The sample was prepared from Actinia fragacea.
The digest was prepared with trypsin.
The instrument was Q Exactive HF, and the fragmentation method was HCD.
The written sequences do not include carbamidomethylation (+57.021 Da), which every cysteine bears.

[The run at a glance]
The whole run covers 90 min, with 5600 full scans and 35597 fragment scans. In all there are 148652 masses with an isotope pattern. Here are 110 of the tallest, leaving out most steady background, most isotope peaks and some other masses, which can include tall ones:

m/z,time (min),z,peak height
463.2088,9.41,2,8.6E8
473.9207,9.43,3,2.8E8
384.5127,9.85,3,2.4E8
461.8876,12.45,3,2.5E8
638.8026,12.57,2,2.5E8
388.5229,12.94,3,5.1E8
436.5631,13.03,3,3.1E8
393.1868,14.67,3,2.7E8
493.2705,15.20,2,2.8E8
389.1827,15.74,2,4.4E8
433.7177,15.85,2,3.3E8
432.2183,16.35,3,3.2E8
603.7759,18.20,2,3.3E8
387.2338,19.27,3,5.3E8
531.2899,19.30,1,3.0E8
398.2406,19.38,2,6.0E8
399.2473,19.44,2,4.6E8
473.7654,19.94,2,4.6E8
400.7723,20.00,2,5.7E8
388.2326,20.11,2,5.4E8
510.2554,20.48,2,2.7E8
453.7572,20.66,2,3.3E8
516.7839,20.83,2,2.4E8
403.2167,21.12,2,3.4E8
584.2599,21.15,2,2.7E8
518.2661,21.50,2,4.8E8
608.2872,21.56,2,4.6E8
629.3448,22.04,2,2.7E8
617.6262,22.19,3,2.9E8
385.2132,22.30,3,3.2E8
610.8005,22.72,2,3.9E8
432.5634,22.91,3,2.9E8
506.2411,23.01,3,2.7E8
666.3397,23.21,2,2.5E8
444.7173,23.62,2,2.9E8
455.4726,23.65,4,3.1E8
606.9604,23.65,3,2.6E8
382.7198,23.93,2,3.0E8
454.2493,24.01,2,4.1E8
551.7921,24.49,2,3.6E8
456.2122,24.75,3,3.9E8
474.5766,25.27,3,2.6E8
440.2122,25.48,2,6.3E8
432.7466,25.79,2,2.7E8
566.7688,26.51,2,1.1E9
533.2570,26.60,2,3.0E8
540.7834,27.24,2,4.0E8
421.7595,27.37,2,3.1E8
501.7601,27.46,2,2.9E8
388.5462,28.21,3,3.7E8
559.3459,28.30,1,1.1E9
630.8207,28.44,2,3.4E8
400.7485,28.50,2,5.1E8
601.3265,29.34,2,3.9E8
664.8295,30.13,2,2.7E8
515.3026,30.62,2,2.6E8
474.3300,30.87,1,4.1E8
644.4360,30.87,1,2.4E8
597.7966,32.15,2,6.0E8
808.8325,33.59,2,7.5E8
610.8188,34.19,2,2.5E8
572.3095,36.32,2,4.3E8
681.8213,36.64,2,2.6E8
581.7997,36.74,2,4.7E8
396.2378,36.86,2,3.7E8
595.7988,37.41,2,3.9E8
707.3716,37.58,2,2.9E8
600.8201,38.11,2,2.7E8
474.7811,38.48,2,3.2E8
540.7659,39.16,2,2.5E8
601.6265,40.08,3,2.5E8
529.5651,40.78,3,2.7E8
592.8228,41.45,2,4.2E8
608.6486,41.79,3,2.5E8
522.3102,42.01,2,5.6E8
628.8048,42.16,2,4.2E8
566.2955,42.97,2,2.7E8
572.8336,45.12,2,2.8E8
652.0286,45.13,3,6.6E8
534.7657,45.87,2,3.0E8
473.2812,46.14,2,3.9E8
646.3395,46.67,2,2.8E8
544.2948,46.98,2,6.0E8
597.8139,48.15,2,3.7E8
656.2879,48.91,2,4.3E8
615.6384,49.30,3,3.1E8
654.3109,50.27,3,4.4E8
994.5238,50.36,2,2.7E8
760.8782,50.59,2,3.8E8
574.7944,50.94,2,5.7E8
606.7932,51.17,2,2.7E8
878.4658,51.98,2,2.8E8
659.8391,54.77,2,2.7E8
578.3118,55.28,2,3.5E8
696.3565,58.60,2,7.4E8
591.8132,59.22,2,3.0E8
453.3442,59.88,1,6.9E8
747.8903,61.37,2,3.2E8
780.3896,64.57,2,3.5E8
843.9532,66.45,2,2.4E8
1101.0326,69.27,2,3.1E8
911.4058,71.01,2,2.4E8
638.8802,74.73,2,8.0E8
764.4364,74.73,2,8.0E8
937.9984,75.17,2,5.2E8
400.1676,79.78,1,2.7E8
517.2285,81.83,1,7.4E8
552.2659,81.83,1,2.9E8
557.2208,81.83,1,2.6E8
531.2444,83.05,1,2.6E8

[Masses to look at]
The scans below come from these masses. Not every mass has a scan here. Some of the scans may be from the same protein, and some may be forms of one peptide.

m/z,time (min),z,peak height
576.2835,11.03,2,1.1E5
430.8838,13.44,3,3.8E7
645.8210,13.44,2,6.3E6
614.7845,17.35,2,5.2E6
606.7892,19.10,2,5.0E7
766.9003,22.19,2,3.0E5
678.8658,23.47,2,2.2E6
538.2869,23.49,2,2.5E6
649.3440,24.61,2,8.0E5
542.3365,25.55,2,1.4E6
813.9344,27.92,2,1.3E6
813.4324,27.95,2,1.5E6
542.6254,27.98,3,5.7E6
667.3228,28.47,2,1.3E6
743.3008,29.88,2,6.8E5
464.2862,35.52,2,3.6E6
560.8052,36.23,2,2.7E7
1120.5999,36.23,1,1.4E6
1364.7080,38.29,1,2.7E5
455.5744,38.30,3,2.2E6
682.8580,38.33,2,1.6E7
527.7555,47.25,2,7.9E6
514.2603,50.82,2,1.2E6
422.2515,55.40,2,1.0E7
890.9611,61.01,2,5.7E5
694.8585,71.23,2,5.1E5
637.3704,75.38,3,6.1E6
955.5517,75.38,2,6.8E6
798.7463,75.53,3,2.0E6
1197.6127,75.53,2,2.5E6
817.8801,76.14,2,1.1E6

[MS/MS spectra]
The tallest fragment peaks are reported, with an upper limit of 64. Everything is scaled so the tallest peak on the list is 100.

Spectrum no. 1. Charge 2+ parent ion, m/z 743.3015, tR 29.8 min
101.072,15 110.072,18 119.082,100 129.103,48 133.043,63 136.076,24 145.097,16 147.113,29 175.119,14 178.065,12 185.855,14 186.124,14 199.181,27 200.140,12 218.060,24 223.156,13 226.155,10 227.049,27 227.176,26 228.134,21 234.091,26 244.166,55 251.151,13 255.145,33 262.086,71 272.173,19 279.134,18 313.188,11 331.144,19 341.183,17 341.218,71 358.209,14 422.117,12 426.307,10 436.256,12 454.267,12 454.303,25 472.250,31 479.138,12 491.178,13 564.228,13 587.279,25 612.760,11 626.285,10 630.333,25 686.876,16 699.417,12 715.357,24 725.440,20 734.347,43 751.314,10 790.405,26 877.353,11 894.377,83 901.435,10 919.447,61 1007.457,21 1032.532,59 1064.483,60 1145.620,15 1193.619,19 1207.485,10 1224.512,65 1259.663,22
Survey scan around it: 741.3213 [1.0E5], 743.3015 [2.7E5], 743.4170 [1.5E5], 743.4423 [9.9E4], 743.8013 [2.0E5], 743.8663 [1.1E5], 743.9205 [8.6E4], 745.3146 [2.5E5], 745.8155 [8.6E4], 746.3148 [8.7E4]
Potential peptides:
  TCCGLCFDNNPK 0.99
Protein: Tyrosinase-like protein tyr-3 (LOC116290072, A0A6P8HCX4, Actinia tenebrosa)
Peak labels: y1-H2O 129.103 | imm C(cam) 133.043 | y1 147.113 | y2-H2O 226.155 | a2 234.091 | y2 244.166 | b2 262.086 | internal CGL 331.144 | y3-NH3 341.183 | y3 358.209 | b3 422.117 | y4 472.250 | b4 479.138 | internal CCGL 491.178 | y5 587.279 | y10++ 612.760 | y6 734.347 | y7-NH3 877.353 | y7 894.377 | y8 1007.457 | y9 1064.483 | y10-NH3 1207.485 | y10 1224.512

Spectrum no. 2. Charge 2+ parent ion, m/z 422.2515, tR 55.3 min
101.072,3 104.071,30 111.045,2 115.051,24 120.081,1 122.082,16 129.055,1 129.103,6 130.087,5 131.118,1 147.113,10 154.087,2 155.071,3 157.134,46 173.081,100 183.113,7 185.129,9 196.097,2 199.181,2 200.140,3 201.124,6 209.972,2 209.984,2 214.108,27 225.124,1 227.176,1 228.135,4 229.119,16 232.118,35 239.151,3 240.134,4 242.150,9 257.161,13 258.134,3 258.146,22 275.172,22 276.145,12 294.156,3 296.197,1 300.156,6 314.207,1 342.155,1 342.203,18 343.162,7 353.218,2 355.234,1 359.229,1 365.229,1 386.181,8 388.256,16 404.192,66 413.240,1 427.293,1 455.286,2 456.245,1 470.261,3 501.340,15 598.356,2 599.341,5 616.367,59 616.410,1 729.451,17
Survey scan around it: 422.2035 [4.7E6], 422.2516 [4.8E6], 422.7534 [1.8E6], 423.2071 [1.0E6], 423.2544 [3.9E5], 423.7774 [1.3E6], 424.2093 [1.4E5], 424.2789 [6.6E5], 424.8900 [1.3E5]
Potential peptides:
  NLDLLQK 0.60
  NLDLQLK 0.15
The order of two neighbouring residues is in doubt.
Peak labels under the best match: imm Q 101.072 | y1-H2O 129.103 | y1-NH3 130.087 | y1 147.113 | a2 200.140 | b2 228.135 | y2-H2O 257.161 | y2-NH3 258.146 | y2 275.172 | internal LDL 342.203 | b3 343.162 | internal LLQ 355.234 | y6++ 365.229 | y3 388.256 | internal LDLL 455.286 | b4 456.245 | internal DLLQ 470.261 | y4 501.340 | y5-H2O 598.356 | y5-NH3 599.341 | y5 616.367 | y6 729.451

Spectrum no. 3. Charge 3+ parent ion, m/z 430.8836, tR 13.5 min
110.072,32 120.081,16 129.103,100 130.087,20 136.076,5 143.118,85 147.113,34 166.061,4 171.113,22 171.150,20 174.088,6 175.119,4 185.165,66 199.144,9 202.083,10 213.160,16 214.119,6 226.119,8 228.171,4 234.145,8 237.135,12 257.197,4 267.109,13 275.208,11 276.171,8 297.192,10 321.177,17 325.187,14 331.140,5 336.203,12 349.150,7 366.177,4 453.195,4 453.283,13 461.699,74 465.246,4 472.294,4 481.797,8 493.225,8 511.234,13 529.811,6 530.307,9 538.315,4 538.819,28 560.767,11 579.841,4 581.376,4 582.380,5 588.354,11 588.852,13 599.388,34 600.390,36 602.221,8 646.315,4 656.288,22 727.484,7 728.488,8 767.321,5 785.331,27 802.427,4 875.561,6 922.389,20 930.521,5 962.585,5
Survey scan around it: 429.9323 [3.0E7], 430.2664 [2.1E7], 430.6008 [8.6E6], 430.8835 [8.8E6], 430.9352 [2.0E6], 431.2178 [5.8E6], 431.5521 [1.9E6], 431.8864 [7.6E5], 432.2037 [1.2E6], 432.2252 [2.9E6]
Potential peptides:
  AVVVHEYGDSSK 0.99
Protein: Uncharacterized protein LOC116307088 (LOC116307088, A0A6P8J0U0, Actinia tenebrosa)
Peak labels: imm H 110.072 | y1-H2O 129.103 | y1-NH3 130.087 | imm Y 136.076 | a2 143.118 | y1 147.113 | b2 171.113 | internal VV-CO 171.150 | internal VV 199.144 | y2 234.145 | internal VH 237.135 | internal HE 267.109 | y3 321.177 | internal VVH 336.203 | internal VHE 366.177 | y8++ 461.699 | internal VVHE 465.246 | y5 493.225 | y9++ 511.234 | y10++ 560.767 | y6 656.288 | y7-H2O 767.321 | y7 785.331 | y8 922.389

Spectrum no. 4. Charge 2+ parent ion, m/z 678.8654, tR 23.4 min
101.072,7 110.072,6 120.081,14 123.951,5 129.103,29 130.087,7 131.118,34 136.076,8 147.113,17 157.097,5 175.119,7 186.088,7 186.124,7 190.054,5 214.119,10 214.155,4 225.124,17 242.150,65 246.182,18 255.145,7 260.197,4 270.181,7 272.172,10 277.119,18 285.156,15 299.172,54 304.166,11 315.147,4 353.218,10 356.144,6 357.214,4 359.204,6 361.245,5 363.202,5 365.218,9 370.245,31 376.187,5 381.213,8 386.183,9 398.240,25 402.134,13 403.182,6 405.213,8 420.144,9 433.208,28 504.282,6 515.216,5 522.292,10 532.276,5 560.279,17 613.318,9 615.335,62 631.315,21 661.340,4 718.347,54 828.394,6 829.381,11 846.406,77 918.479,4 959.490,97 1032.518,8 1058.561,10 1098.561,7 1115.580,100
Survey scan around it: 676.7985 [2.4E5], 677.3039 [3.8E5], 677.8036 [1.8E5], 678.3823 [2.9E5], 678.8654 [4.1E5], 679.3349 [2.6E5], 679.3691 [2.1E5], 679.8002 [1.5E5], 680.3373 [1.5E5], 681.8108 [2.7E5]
Potential peptides:
  LQGVIQSASNSPR 0.99
Protein: Uncharacterized protein LOC116307512 (LOC116307512, A0A6P8J9Z6, Actinia tenebrosa)
Peak labels: imm Q 101.072 | internal GV-CO 129.103 | internal GV 157.097 | y1 175.119 | internal QG 186.088 | a2 214.155 | b2-NH3 225.124 | b2 242.150 | y2-NH3 255.145 | internal GVI 270.181 | y2 272.172 | internal QGV 285.156 | b3 299.172 | y3 359.204 | a4 370.245 | b4-NH3 381.213 | b4 398.240 | y5 560.279 | y6 631.315 | y7 718.347 | y8-H2O 828.394 | y8-NH3 829.381 | y8 846.406 | y9 959.490 | y10 1058.561 | y11-NH3 1098.561 | y11 1115.580

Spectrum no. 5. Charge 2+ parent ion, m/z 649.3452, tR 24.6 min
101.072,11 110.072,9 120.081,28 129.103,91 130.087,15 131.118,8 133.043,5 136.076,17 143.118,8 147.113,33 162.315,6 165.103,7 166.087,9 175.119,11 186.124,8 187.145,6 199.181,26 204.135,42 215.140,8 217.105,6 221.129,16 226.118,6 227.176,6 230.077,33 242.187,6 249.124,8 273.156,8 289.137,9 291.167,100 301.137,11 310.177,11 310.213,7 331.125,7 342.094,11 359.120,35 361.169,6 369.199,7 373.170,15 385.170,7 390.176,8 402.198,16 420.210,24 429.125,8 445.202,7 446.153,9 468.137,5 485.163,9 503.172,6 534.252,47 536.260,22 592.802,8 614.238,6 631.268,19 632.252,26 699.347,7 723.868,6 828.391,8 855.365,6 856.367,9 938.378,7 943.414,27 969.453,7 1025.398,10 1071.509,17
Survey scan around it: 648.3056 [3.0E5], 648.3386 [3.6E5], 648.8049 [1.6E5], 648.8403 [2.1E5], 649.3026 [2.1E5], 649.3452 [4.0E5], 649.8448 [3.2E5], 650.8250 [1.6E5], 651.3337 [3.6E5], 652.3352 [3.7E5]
Potential peptides:
  ILKDEGNAFYK 0.98
Protein: Tetratricopeptide repeat protein 9C-like (LOC116291574, A0A6P8HFN3, Actinia tenebrosa)
Peak labels: imm F 120.081 | y1-H2O 129.103 | y1-NH3 130.087 | imm Y 136.076 | y1 147.113 | a2 199.181 | b2 227.176 | b5-H2O++ 291.167 | y2 310.177 | internal KDE 373.170 | internal GNAF 390.176 | y9++ 536.260 | y10++ 592.802 | y6 699.347 | y7 828.391 | y8 943.414 | y9 1071.509

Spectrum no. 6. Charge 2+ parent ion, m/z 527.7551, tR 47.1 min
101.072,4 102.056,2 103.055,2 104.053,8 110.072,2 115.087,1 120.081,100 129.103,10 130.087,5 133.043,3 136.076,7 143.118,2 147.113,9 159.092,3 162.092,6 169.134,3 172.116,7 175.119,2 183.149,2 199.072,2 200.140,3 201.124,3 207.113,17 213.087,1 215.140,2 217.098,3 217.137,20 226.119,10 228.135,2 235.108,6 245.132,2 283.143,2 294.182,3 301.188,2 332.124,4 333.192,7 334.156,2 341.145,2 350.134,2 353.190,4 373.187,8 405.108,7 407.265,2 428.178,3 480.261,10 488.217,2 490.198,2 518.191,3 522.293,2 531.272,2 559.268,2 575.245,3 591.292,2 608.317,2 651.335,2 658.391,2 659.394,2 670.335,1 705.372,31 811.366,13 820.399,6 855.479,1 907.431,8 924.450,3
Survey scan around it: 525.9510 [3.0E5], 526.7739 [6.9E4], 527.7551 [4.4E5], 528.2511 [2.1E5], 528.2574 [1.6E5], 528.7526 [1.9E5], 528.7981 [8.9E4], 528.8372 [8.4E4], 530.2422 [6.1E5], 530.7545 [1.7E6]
Potential peptides:
  FSDPQFWK 0.99
Protein: Antho-RFamide neuropeptides type 2-like isoform X1 (LOC116295815, A0A6P8I4A8, Actinia tenebrosa)
Peak labels: imm Q 101.072 | imm F 120.081 | y1-H2O 129.103 | y1-NH3 130.087 | y1 147.113 | imm W 159.092 | a2 207.113 | internal DP 213.087 | b2-H2O 217.098 | internal PQ 226.119 | b2 235.108 | b3-H2O 332.124 | y2 333.192 | internal FW 334.156 | internal DPQ 341.145 | b3 350.134 | y5++ 353.190 | internal PQF 373.187 | internal SDPQ 428.178 | y3 480.261 | internal DPQF 488.217 | internal PQFW 559.268 | b5 575.245 | y4-NH3 591.292 | y4 608.317 | y5 705.372 | y6 820.399 | y7 907.431

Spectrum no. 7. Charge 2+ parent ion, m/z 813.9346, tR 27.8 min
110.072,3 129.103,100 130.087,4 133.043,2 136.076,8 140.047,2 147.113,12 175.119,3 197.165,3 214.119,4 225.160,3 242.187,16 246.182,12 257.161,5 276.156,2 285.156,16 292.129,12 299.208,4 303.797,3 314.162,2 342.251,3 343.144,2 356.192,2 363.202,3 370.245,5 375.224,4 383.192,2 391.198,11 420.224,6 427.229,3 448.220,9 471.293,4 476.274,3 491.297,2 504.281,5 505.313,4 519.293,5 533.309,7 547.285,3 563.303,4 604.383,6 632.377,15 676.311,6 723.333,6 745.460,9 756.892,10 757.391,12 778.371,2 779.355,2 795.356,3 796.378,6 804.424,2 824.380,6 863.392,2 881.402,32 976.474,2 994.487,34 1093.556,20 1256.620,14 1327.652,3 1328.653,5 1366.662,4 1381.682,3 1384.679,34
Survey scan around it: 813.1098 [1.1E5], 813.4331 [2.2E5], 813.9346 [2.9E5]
Potential peptides:
  LKGAYVIGTCSTEVK with an M+1 precursor 0.99
Protein: Uncharacterized protein LOC116307088 (LOC116307088, A0A6P8J0U0, Actinia tenebrosa)
Peak labels: y1-H2O 129.103 | y1-NH3 130.087 | imm C(cam) 133.043 | imm Y 136.076 | y1 147.113 | b2-NH3 225.160 | b2 242.187 | y2 246.182 | internal KGA 257.161 | internal GAY 292.129 | b3 299.208 | a4 342.251 | b4 370.245 | y3 375.224 | internal GAYV 391.198 | internal KGAY 420.224 | y4 476.274 | a5 505.313 | b5 533.309 | y10++ 547.285 | y5 563.303 | a6 604.383 | b6 632.377 | y6 723.333 | b7 745.460 | y14++ 756.892 | y14++ M+1 757.391 | parent-H2O++ 804.424 | y7 824.380 | y8-H2O 863.392 | y8 881.402 | y9-H2O 976.474 | y9 994.487 | y10 1093.556 | y11 1256.620 | y12 1327.652 | y12 M+1 1328.653 | y13-H2O 1366.662 | y13 1384.679

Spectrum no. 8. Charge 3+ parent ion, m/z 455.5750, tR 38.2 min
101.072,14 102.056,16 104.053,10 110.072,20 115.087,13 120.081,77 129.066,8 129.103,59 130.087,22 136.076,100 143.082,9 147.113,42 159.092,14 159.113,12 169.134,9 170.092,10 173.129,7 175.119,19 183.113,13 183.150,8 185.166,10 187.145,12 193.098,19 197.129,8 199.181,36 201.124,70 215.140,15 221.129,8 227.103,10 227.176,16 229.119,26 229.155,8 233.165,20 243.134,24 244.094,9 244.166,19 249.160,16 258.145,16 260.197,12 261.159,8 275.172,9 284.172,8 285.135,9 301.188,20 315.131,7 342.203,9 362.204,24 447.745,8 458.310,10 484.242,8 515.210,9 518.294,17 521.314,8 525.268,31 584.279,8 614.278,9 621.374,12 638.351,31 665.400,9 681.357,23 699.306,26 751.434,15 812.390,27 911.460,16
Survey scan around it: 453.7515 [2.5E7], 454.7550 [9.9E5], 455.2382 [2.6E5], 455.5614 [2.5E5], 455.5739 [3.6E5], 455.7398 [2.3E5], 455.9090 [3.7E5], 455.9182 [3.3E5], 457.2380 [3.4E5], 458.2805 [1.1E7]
Potential peptides:
  AAGADEVILYSQK 0.99
Protein: Uncharacterized protein LOC116307088 (LOC116307088, A0A6P8J0U0, Actinia tenebrosa)
Peak labels: imm Q 101.072 | imm E 102.056 | a2 115.087 | y1-H2O 129.103 | y1-NH3 130.087 | imm Y 136.076 | b2 143.082 | y1 147.113 | internal GAD 244.094 | y2-NH3 258.145 | y2 275.172 | internal AGAD 315.131 | internal EVI 342.203 | y3 362.204 | b6 515.210 | y4 525.268 | b7 614.278 | y5 638.351 | y6 751.434

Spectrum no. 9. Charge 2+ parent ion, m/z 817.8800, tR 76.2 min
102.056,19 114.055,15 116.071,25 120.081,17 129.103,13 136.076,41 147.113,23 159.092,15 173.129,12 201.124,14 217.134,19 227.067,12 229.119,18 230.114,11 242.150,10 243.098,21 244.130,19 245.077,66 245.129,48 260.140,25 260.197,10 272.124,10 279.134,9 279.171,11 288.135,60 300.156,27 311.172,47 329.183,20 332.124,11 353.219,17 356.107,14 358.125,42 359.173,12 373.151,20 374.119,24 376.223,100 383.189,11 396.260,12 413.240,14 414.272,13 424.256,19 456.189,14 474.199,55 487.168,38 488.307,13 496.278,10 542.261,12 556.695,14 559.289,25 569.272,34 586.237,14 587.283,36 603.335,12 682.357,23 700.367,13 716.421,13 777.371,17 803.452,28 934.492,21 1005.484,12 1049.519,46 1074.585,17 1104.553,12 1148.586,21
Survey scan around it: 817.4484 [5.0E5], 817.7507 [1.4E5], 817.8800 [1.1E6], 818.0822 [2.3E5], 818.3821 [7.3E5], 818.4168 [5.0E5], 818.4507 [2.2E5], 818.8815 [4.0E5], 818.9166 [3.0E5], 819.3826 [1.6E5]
Potential peptides:
  [+42.0106]-AEDEVDMSLDDIIK 0.99
Protein: THO complex subunit 4-like (LOC116299518, A0A6P8I7P6, Actinia tenebrosa)
Peak labels: imm E 102.056 | b1 114.055 | y1-H2O 129.103 | y1 147.113 | b2 243.098 | y2 260.197 | internal EDE-H2O 356.107 | b3 358.125 | internal EDE 374.119 | b4 487.168 | y4 488.307 | b5 586.237 | y5 603.335 | y6 716.421 | y7 803.452 | y8 934.492 | y9 1049.519 | y10 1148.586

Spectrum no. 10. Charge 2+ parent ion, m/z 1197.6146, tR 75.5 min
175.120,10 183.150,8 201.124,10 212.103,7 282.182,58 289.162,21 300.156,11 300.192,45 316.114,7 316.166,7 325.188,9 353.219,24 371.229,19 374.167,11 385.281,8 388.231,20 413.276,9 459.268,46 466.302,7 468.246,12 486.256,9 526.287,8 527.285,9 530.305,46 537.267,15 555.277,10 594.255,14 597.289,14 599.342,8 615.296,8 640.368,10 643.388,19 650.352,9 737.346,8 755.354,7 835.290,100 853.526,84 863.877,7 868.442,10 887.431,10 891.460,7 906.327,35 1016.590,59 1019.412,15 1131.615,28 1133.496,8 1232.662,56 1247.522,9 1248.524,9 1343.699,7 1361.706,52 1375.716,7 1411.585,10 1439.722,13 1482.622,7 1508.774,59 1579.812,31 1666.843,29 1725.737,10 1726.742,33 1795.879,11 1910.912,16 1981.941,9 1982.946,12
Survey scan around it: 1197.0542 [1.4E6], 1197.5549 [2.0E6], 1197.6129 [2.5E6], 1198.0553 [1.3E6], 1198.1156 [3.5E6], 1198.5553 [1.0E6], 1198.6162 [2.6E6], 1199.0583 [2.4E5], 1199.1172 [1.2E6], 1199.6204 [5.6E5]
Potential peptides:
  ISVLADESAFETDYPLLAAVNR 0.99
Protein: Aminopeptidase W07G4.4 (LOC116302420, A0A6P8IMG4, Actinia tenebrosa)
Peak labels: y1 175.120 | b2 201.124 | b3-H2O 282.182 | y2 289.162 | internal LAD 300.156 | b3 300.192 | internal ADE 316.114 | internal SVLA 371.229 | a4 385.281 | y3 388.231 | b4 413.276 | y4 459.268 | b5-H2O 466.302 | y5 530.305 | b6 599.342 | y6 643.388 | y8 853.526 | b9-H2O 868.442 | y9 1016.590 | y10 1131.615 | y11 1232.662 | y12-H2O 1343.699 | y12 1361.706 | y13 1508.774 | y14 1579.812 | y15 1666.843 | y16 1795.879 | y17 1910.912 | y18 1981.941 | y18 M+1 1982.946

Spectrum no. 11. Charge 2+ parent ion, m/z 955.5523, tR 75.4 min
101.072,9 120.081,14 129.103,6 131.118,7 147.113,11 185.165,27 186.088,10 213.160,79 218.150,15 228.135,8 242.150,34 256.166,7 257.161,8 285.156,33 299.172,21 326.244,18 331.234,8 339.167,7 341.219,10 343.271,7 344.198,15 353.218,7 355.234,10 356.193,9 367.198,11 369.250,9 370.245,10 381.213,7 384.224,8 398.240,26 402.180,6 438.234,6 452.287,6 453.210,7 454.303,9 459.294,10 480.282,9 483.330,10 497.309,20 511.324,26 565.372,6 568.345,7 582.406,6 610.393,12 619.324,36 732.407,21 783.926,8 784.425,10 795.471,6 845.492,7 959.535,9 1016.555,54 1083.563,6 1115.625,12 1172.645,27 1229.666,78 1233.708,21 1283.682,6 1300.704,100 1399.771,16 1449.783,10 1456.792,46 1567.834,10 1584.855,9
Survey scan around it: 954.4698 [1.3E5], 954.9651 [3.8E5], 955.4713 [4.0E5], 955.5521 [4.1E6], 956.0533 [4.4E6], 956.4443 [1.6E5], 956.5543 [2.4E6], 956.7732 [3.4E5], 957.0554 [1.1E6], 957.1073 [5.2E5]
Potential peptides:
  VLIQGVAGGVGNLLCQLAK 0.99
Protein: Uncharacterized protein LOC116307088 (LOC116307088, A0A6P8J0U0, Actinia tenebrosa)
Peak labels: imm Q 101.072 | y1-H2O 129.103 | y1 147.113 | a2 185.165 | internal QG 186.088 | b2 213.160 | y2 218.150 | internal NL 228.135 | internal IQ 242.150 | internal QGV 285.156 | internal IQG 299.172 | b3 326.244 | y3 331.234 | internal NLL 341.219 | internal LIQ 355.234 | internal QGVA 356.193 | internal VGNL 384.224 | internal IQGV 398.240 | internal LCQ 402.180 | b4 454.303 | y4 459.294 | a5 483.330 | b5 511.324 | b6 610.393 | y5 619.324 | y6 732.407 | b9 795.471 | y7 845.492 | y8 959.535 | y9 1016.555 | y10 1115.625 | y11 1172.645 | y12 1229.666 | y13-NH3 1283.682 | y13 1300.704 | y14 1399.771 | y15 1456.792 | y16-NH3 1567.834 | y16 1584.855

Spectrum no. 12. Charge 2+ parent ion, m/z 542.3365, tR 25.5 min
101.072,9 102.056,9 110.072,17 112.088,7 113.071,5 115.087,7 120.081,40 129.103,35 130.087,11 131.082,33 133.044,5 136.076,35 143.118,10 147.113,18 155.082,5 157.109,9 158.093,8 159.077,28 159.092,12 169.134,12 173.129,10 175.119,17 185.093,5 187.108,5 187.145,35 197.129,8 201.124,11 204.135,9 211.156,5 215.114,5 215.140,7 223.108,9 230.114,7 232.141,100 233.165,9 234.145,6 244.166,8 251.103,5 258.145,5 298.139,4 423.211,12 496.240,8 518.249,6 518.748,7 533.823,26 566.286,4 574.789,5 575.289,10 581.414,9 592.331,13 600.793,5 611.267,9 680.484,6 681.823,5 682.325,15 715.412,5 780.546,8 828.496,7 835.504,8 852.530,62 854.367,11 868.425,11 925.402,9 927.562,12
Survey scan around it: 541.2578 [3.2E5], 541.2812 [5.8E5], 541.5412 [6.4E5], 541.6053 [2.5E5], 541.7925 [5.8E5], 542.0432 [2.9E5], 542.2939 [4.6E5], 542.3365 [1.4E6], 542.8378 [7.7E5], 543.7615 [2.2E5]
Potential peptides:
  RVILVVGDGR 0.99
Protein: Protein-L-isoaspartate(D-aspartate) O-methyltransferase (LOC116289658, A0A6P8HIQ0, Actinia tenebrosa)
Peak labels: imm R-NH3 112.088 | y1-H2O 157.109 | y1-NH3 158.093 | y1 175.119 | y2-NH3 215.114 | y2 232.141 | parent-NH3++ 533.823 | b5 581.414 | b6 680.484 | y7 715.412 | y8 828.496 | b8-NH3 835.504 | b8 852.530 | y9 927.562

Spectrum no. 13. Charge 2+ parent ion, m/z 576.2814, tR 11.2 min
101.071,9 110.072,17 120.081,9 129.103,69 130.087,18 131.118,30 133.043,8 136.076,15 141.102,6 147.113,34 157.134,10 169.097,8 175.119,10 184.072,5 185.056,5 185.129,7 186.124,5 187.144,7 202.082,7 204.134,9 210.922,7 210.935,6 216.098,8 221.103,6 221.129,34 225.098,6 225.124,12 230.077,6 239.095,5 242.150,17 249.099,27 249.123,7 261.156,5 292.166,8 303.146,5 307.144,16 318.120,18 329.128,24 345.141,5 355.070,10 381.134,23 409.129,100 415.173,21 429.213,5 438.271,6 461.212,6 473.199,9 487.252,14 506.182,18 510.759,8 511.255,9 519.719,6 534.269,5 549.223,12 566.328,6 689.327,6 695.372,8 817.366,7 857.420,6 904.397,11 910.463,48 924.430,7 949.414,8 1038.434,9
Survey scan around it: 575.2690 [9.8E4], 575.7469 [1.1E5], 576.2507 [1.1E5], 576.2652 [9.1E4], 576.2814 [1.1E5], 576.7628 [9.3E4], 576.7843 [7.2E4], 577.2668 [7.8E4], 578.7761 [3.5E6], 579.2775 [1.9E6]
Potential peptides:
  KCSIEAGVCK 0.80
Protein: Uncharacterized protein LOC116305633 (LOC116305633, A0A6P8IWF7, Actinia tenebrosa), if the peptide is right
Peak labels: y1-H2O 129.103 | y1-NH3 130.087 | imm C(cam) 133.043 | y1 147.113 | y2 307.144 | y5 534.269 | b6 689.327

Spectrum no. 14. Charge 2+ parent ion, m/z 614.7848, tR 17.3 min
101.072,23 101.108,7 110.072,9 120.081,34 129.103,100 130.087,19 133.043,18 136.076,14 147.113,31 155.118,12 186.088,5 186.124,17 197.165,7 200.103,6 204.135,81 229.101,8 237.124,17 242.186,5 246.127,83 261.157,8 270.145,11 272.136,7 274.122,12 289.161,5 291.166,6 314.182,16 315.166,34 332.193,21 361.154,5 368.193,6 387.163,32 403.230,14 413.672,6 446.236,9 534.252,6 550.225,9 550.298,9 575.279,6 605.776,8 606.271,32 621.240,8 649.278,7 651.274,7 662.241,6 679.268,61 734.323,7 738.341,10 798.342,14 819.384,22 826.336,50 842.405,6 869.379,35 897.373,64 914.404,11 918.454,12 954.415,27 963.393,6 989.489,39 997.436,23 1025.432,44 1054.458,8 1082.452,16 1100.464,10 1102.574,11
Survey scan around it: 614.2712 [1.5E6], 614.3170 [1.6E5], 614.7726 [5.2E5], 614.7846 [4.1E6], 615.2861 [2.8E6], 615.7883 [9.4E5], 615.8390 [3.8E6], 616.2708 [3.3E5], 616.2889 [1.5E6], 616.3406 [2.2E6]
Potential peptides:
  RDDYEFAQGK 0.99
Protein: Aminopeptidase W07G4.4 (LOC116302420, A0A6P8IMG4, Actinia tenebrosa)
Peak labels: imm Q 101.072 | imm K 101.108 | imm F 120.081 | y1-H2O 129.103 | y1-NH3 130.087 | imm Y 136.076 | y1 147.113 | internal QG 186.088 | y2-H2O 186.124 | internal AQ 200.103 | y2 204.135 | b2 272.136 | y3-H2O 314.182 | y3-NH3 315.166 | y3 332.193 | b3 387.163 | y4 403.230 | b6++ 413.672 | b4 550.225 | y5 550.298 | parent-H2O++ 605.776 | parent-NH3++ 606.271 | a5 651.274 | b5-NH3 662.241 | b5 679.268 | a6 798.342 | b6 826.336 | y7 842.405 | a7 869.379 | b7 897.373 | a8 997.436 | b8 1025.432 | a9 1054.458 | b9 1082.452

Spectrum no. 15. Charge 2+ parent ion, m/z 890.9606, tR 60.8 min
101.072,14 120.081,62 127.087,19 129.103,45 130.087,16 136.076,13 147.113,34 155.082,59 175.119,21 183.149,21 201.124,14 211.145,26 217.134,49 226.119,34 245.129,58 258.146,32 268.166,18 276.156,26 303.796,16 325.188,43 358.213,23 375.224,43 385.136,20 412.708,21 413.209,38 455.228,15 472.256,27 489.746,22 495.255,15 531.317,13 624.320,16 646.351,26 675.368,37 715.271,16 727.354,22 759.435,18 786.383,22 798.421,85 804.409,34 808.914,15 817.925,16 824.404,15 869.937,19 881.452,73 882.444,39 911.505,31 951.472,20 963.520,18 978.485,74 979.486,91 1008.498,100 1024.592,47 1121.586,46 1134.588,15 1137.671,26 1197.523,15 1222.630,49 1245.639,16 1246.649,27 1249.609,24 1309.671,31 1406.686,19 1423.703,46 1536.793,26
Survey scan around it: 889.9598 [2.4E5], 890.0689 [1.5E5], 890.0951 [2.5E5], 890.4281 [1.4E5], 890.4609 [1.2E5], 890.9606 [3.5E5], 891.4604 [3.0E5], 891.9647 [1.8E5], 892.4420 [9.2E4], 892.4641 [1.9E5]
Potential peptides: not identified

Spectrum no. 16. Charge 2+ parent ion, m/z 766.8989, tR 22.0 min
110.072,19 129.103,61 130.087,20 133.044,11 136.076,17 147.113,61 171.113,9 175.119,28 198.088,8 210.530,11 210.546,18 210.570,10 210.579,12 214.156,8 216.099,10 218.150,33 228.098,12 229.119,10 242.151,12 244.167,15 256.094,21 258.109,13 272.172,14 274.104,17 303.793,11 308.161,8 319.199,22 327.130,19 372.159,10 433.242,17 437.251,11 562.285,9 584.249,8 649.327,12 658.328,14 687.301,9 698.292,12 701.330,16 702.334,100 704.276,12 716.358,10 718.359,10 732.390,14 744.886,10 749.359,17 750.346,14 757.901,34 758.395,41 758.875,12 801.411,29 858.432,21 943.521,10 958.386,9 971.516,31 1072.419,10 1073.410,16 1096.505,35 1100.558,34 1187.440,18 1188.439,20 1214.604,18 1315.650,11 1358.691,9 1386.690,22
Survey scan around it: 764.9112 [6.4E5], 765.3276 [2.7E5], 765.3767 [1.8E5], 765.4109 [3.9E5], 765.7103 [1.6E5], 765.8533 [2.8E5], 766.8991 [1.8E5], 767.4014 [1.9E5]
Potential peptides:
  SRETVEVGLENTAK 0.99
Protein: 15-oxoprostaglandin 13-reductase (LOC116302321, A0A6P8IL17, Actinia tenebrosa)
Peak labels: y1-H2O 129.103 | y1-NH3 130.087 | y1 147.113 | internal GL 171.113 | internal NT-H2O 198.088 | internal NT 216.099 | y2 218.150 | internal VE 229.119 | y3 319.199 | y4 433.242 | y5 562.285 | b12-H2O++ 649.327 | b12++ 658.328 | y7 732.390 | parent-H2O++ 757.901 | b7 801.411 | b8 858.432 | a9 943.521 | b9 971.516 | b10 1100.558 | b11 1214.604 | b12 1315.650 | a13 1358.691 | b13 1386.690

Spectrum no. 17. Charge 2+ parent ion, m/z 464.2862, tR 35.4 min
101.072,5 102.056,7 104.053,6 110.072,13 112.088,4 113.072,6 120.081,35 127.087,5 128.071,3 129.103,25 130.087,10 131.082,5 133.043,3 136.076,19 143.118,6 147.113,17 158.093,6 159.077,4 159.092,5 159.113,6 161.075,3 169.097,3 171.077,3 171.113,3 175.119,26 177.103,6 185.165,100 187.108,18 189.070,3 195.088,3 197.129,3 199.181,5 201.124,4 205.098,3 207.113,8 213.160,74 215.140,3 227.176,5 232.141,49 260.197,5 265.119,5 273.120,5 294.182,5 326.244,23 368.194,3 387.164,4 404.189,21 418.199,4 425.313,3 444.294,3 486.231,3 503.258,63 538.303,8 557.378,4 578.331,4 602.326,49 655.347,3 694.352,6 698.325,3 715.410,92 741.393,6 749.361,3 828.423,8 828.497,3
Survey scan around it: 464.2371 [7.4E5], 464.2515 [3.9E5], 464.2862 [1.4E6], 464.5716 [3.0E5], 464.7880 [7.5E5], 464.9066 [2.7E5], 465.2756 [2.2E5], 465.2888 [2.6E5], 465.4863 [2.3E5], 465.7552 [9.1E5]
Compared with scan 12, this peptide measures about 156.10 Da lighter. Shared peaks include that scan's y1, y2, y7 and y8. Shifted by that mass: that scan's b5 to 425.313 (b4 here).
Potential peptides:
  VILVVGDGR 0.99
Protein: Protein-L-isoaspartate(D-aspartate) O-methyltransferase (LOC116289658, A0A6P8HIQ0, Actinia tenebrosa)
Peak labels: imm R-NH3 112.088 | y1-NH3 158.093 | y1 175.119 | a2 185.165 | internal IL-CO 199.181 | b2 213.160 | internal IL 227.176 | y2 232.141 | b3 326.244 | y4-NH3 387.164 | y4 404.189 | b4 425.313 | y5-NH3 486.231 | y5 503.258 | y6 602.326 | y7 715.410 | y8 828.497

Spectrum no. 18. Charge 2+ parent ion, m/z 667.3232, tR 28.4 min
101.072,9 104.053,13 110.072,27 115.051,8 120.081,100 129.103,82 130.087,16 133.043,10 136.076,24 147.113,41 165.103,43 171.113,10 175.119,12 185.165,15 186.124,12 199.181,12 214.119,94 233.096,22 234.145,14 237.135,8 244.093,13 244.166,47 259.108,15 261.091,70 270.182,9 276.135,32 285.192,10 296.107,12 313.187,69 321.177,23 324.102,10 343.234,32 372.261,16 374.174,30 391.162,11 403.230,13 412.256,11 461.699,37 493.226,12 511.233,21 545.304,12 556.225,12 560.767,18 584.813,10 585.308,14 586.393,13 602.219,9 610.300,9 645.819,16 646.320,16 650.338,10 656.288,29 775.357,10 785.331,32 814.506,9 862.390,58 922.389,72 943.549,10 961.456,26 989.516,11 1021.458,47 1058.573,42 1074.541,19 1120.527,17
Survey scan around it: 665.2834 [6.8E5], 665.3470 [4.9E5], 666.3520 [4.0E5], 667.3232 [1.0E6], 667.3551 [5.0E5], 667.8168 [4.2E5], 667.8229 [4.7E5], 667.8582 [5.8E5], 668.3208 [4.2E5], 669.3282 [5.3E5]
Relative to scan 3, the neutral mass is about 43.00 Da heavier. Shared peaks include that scan's y3, y5, y6, y7, y8, y8++, y9++ and y10++. Moved by the same mass: scan 3's b2 to 214.119.
Potential peptides:
  [+43.0058]-AVVVHEYGDSSK 0.90
Protein: Uncharacterized protein LOC116307088 (LOC116307088, A0A6P8J0U0, Actinia tenebrosa)
Peak labels: imm H 110.072 | b1 115.051 | y1-H2O 129.103 | y1-NH3 130.087 | imm Y 136.076 | y1 147.113 | a2 186.124 | b2 214.119 | y2 234.145 | internal VH 237.135 | a3 285.192 | b3 313.187 | y3 321.177 | b4 412.256 | y8++ 461.699 | y5 493.226 | y9++ 511.233 | y10++ 560.767 | y11++ 610.300 | y6 656.288 | y7 785.331 | y8 922.389 | y9 1021.458 | y10 1120.527

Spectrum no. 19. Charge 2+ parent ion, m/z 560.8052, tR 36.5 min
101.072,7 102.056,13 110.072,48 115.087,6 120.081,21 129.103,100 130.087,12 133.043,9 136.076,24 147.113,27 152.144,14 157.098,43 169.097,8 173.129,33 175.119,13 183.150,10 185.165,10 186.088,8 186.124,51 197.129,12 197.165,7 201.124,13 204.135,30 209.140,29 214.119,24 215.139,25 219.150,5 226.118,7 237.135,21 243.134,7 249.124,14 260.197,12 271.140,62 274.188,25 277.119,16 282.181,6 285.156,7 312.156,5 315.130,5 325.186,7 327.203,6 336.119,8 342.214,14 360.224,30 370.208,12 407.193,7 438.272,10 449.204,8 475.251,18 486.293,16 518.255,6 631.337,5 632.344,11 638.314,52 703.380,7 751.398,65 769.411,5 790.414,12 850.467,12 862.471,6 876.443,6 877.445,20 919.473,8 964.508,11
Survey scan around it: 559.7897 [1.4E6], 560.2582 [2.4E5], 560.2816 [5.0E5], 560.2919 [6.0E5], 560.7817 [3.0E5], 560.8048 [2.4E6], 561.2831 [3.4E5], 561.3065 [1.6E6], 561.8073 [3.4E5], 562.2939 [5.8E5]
Potential peptides:
  GVNVIYDGVGK 0.99
Protein: Uncharacterized protein LOC116307088 (LOC116307088, A0A6P8J0U0, Actinia tenebrosa)
Peak labels: a2 129.103 | y1-NH3 130.087 | imm Y 136.076 | y1 147.113 | b2 157.098 | y2-H2O 186.124 | y2 204.135 | internal VN 214.119 | b3 271.140 | internal NVI 327.203 | internal YDG 336.119 | y4-H2O 342.214 | y4 360.224 | b4 370.208 | internal IYDG 449.204 | y5 475.251 | y6 638.314 | y7 751.398 | y8 850.467 | y9 964.508

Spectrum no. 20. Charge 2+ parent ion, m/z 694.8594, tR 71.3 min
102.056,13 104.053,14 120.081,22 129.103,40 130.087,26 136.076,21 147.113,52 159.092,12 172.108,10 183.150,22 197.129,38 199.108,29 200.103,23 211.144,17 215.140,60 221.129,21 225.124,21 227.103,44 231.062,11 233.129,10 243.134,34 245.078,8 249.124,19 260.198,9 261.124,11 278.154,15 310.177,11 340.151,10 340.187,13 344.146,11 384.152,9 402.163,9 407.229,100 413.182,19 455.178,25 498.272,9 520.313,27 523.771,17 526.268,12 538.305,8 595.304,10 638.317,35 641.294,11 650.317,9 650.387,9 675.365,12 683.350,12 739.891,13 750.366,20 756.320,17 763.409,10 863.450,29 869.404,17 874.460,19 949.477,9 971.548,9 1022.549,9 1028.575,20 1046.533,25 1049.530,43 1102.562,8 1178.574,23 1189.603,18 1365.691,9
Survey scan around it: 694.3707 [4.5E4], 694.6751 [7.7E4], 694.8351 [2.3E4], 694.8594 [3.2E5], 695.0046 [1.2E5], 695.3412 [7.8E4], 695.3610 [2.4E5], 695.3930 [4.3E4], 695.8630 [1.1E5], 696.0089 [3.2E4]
Potential peptides: unidentified

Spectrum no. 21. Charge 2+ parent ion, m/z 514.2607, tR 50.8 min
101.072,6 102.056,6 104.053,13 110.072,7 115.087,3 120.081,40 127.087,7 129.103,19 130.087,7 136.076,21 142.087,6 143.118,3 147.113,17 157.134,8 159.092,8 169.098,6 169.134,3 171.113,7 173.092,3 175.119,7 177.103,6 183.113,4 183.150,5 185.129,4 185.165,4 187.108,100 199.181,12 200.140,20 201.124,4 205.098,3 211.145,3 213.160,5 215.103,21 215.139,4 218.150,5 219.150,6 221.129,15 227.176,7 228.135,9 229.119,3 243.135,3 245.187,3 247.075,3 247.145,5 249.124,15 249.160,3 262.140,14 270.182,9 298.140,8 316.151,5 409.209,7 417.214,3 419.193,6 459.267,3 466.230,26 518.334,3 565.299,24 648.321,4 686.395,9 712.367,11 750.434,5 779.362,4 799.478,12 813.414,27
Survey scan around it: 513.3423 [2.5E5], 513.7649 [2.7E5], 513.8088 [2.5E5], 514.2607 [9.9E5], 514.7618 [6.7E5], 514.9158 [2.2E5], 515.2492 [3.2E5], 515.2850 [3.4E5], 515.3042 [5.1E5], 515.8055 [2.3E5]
Potential peptides:
  DVTFVGFDK 0.99
Protein: tRNA wybutosine-synthesizing protein 5-like (LOC116298998, A0A6P8I875, Actinia tenebrosa)
Peak labels: imm F 120.081 | y1-H2O 129.103 | y1-NH3 130.087 | y1 147.113 | internal GF-CO 177.103 | internal VT-H2O 183.113 | a2 187.108 | internal VT 201.124 | internal GF 205.098 | b2 215.103 | internal FV-CO 219.150 | internal TF-CO 221.129 | internal FV 247.145 | internal TF 249.124 | y2 262.140 | b3-H2O 298.140 | b3 316.151 | y3 409.209 | internal VGFD 419.193 | y4 466.230 | y5 565.299 | y6 712.367 | y7 813.414

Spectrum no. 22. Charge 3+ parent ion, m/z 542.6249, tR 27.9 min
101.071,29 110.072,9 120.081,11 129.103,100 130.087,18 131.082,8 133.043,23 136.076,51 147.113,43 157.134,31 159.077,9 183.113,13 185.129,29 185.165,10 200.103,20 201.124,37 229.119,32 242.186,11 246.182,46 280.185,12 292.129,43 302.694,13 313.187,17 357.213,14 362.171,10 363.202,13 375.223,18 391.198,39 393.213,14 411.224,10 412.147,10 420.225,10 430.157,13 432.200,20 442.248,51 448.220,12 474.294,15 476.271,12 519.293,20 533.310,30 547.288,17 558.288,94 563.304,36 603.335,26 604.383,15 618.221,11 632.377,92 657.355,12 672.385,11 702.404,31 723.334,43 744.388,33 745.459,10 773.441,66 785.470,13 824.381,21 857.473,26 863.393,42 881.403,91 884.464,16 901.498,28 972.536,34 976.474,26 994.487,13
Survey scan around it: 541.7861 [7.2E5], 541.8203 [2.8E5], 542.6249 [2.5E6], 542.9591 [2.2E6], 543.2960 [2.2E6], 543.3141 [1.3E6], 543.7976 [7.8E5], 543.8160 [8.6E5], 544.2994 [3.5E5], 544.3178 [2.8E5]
Potential peptides:
  LKGAYVIGTCSTEVK 0.99
Protein: Uncharacterized protein LOC116307088 (LOC116307088, A0A6P8J0U0, Actinia tenebrosa)
Peak labels: y1-H2O 129.103 | y1-NH3 130.087 | imm C(cam) 133.043 | imm Y 136.076 | y1 147.113 | b2 242.186 | y2 246.182 | internal GAY 292.129 | y3-H2O 357.213 | y6++ 362.171 | y3 375.223 | internal GAYV 391.198 | internal KGAY 420.225 | y8-H2O++ 432.200 | y4 476.271 | b5 533.310 | y5 563.304 | a6 604.383 | b6 632.377 | y6 723.334 | b7 745.459 | y7 824.381 | y8-H2O 863.393 | y8 881.403 | y9-H2O 976.474 | y9 994.487

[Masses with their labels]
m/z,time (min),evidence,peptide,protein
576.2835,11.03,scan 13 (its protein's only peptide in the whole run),KCSIEAGVCK (uncertain),"Uncharacterized protein LOC116305633 (A0A6P8IWF7), if the peptide is right (rests on one peptide)"
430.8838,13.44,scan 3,AVVVHEYGDSSK,Uncharacterized protein LOC116307088 (A0A6P8J0U0)
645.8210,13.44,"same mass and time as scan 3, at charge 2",AVVVHEYGDSSK,Uncharacterized protein LOC116307088 (A0A6P8J0U0)
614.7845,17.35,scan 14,RDDYEFAQGK,Aminopeptidase W07G4.4 (A0A6P8IMG4)
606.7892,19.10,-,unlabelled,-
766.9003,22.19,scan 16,SRETVEVGLENTAK,15-oxoprostaglandin 13-reductase (A0A6P8IL17)
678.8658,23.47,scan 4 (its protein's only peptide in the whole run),LQGVIQSASNSPR,Uncharacterized protein LOC116307512 (A0A6P8J9Z6) (rests on one peptide)
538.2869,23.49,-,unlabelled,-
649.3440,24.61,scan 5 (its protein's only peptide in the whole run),ILKDEGNAFYK,Tetratricopeptide repeat protein 9C-like (A0A6P8HFN3) (rests on one peptide)
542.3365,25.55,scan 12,RVILVVGDGR,Protein-L-isoaspartate(D-aspartate) O-methyltransferase (A0A6P8HIQ0)
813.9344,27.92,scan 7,LKGAYVIGTCSTEVK with an M+1 precursor,Uncharacterized protein LOC116307088 (A0A6P8J0U0)
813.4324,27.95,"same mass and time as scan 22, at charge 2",LKGAYVIGTCSTEVK,Uncharacterized protein LOC116307088 (A0A6P8J0U0)
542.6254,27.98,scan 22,LKGAYVIGTCSTEVK,Uncharacterized protein LOC116307088 (A0A6P8J0U0)
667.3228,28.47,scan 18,[+43.0058]-AVVVHEYGDSSK,Uncharacterized protein LOC116307088 (A0A6P8J0U0)
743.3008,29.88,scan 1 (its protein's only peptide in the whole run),TCCGLCFDNNPK,Tyrosinase-like protein tyr-3 (A0A6P8HCX4) (rests on one peptide)
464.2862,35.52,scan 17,VILVVGDGR,Protein-L-isoaspartate(D-aspartate) O-methyltransferase (A0A6P8HIQ0)
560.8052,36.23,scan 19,GVNVIYDGVGK,Uncharacterized protein LOC116307088 (A0A6P8J0U0)
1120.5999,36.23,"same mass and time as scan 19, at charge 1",GVNVIYDGVGK,Uncharacterized protein LOC116307088 (A0A6P8J0U0)
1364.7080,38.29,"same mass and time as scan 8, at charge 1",AAGADEVILYSQK,Uncharacterized protein LOC116307088 (A0A6P8J0U0)
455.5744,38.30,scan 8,AAGADEVILYSQK,Uncharacterized protein LOC116307088 (A0A6P8J0U0)
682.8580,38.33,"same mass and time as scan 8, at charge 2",AAGADEVILYSQK,Uncharacterized protein LOC116307088 (A0A6P8J0U0)
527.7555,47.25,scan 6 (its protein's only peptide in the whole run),FSDPQFWK,Antho-RFamide neuropeptides type 2-like isoform X1 (A0A6P8I4A8) (rests on one peptide)
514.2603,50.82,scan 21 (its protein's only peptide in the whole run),DVTFVGFDK,tRNA wybutosine-synthesizing protein 5-like (A0A6P8I875) (rests on one peptide)
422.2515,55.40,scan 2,NLDLLQK (uncertain),-
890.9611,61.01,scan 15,unlabelled,-
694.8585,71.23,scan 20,unlabelled,-
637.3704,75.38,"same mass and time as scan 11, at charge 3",VLIQGVAGGVGNLLCQLAK,Uncharacterized protein LOC116307088 (A0A6P8J0U0)
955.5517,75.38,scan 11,VLIQGVAGGVGNLLCQLAK,Uncharacterized protein LOC116307088 (A0A6P8J0U0)
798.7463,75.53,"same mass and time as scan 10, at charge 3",ISVLADESAFETDYPLLAAVNR,Aminopeptidase W07G4.4 (A0A6P8IMG4)
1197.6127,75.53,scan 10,ISVLADESAFETDYPLLAAVNR,Aminopeptidase W07G4.4 (A0A6P8IMG4)
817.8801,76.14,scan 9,[+42.0106]-AEDEVDMSLDDIIK,THO complex subunit 4-like (A0A6P8I7P6)

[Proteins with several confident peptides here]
- Scans 3, 7, 8, 11, 18, 19 and 22: 5 peptides of Uncharacterized protein LOC116307088 (LOC116307088, A0A6P8J0U0, Actinia tenebrosa). These scans cover residues 33-44, 174-207, 213-225 and 239-249 of its 354 residues.
- Scans 10 and 14: 2 peptides of Aminopeptidase W07G4.4 (LOC116302420, A0A6P8IMG4, Actinia tenebrosa). These scans cover residues 209-230 and 425-434 of its 514 residues.
- Scans 12 and 17: 2 peptides of Protein-L-isoaspartate(D-aspartate) O-methyltransferase (LOC116289658, A0A6P8HIQ0, Actinia tenebrosa). These scans cover residues 209-218 of its 300 residues.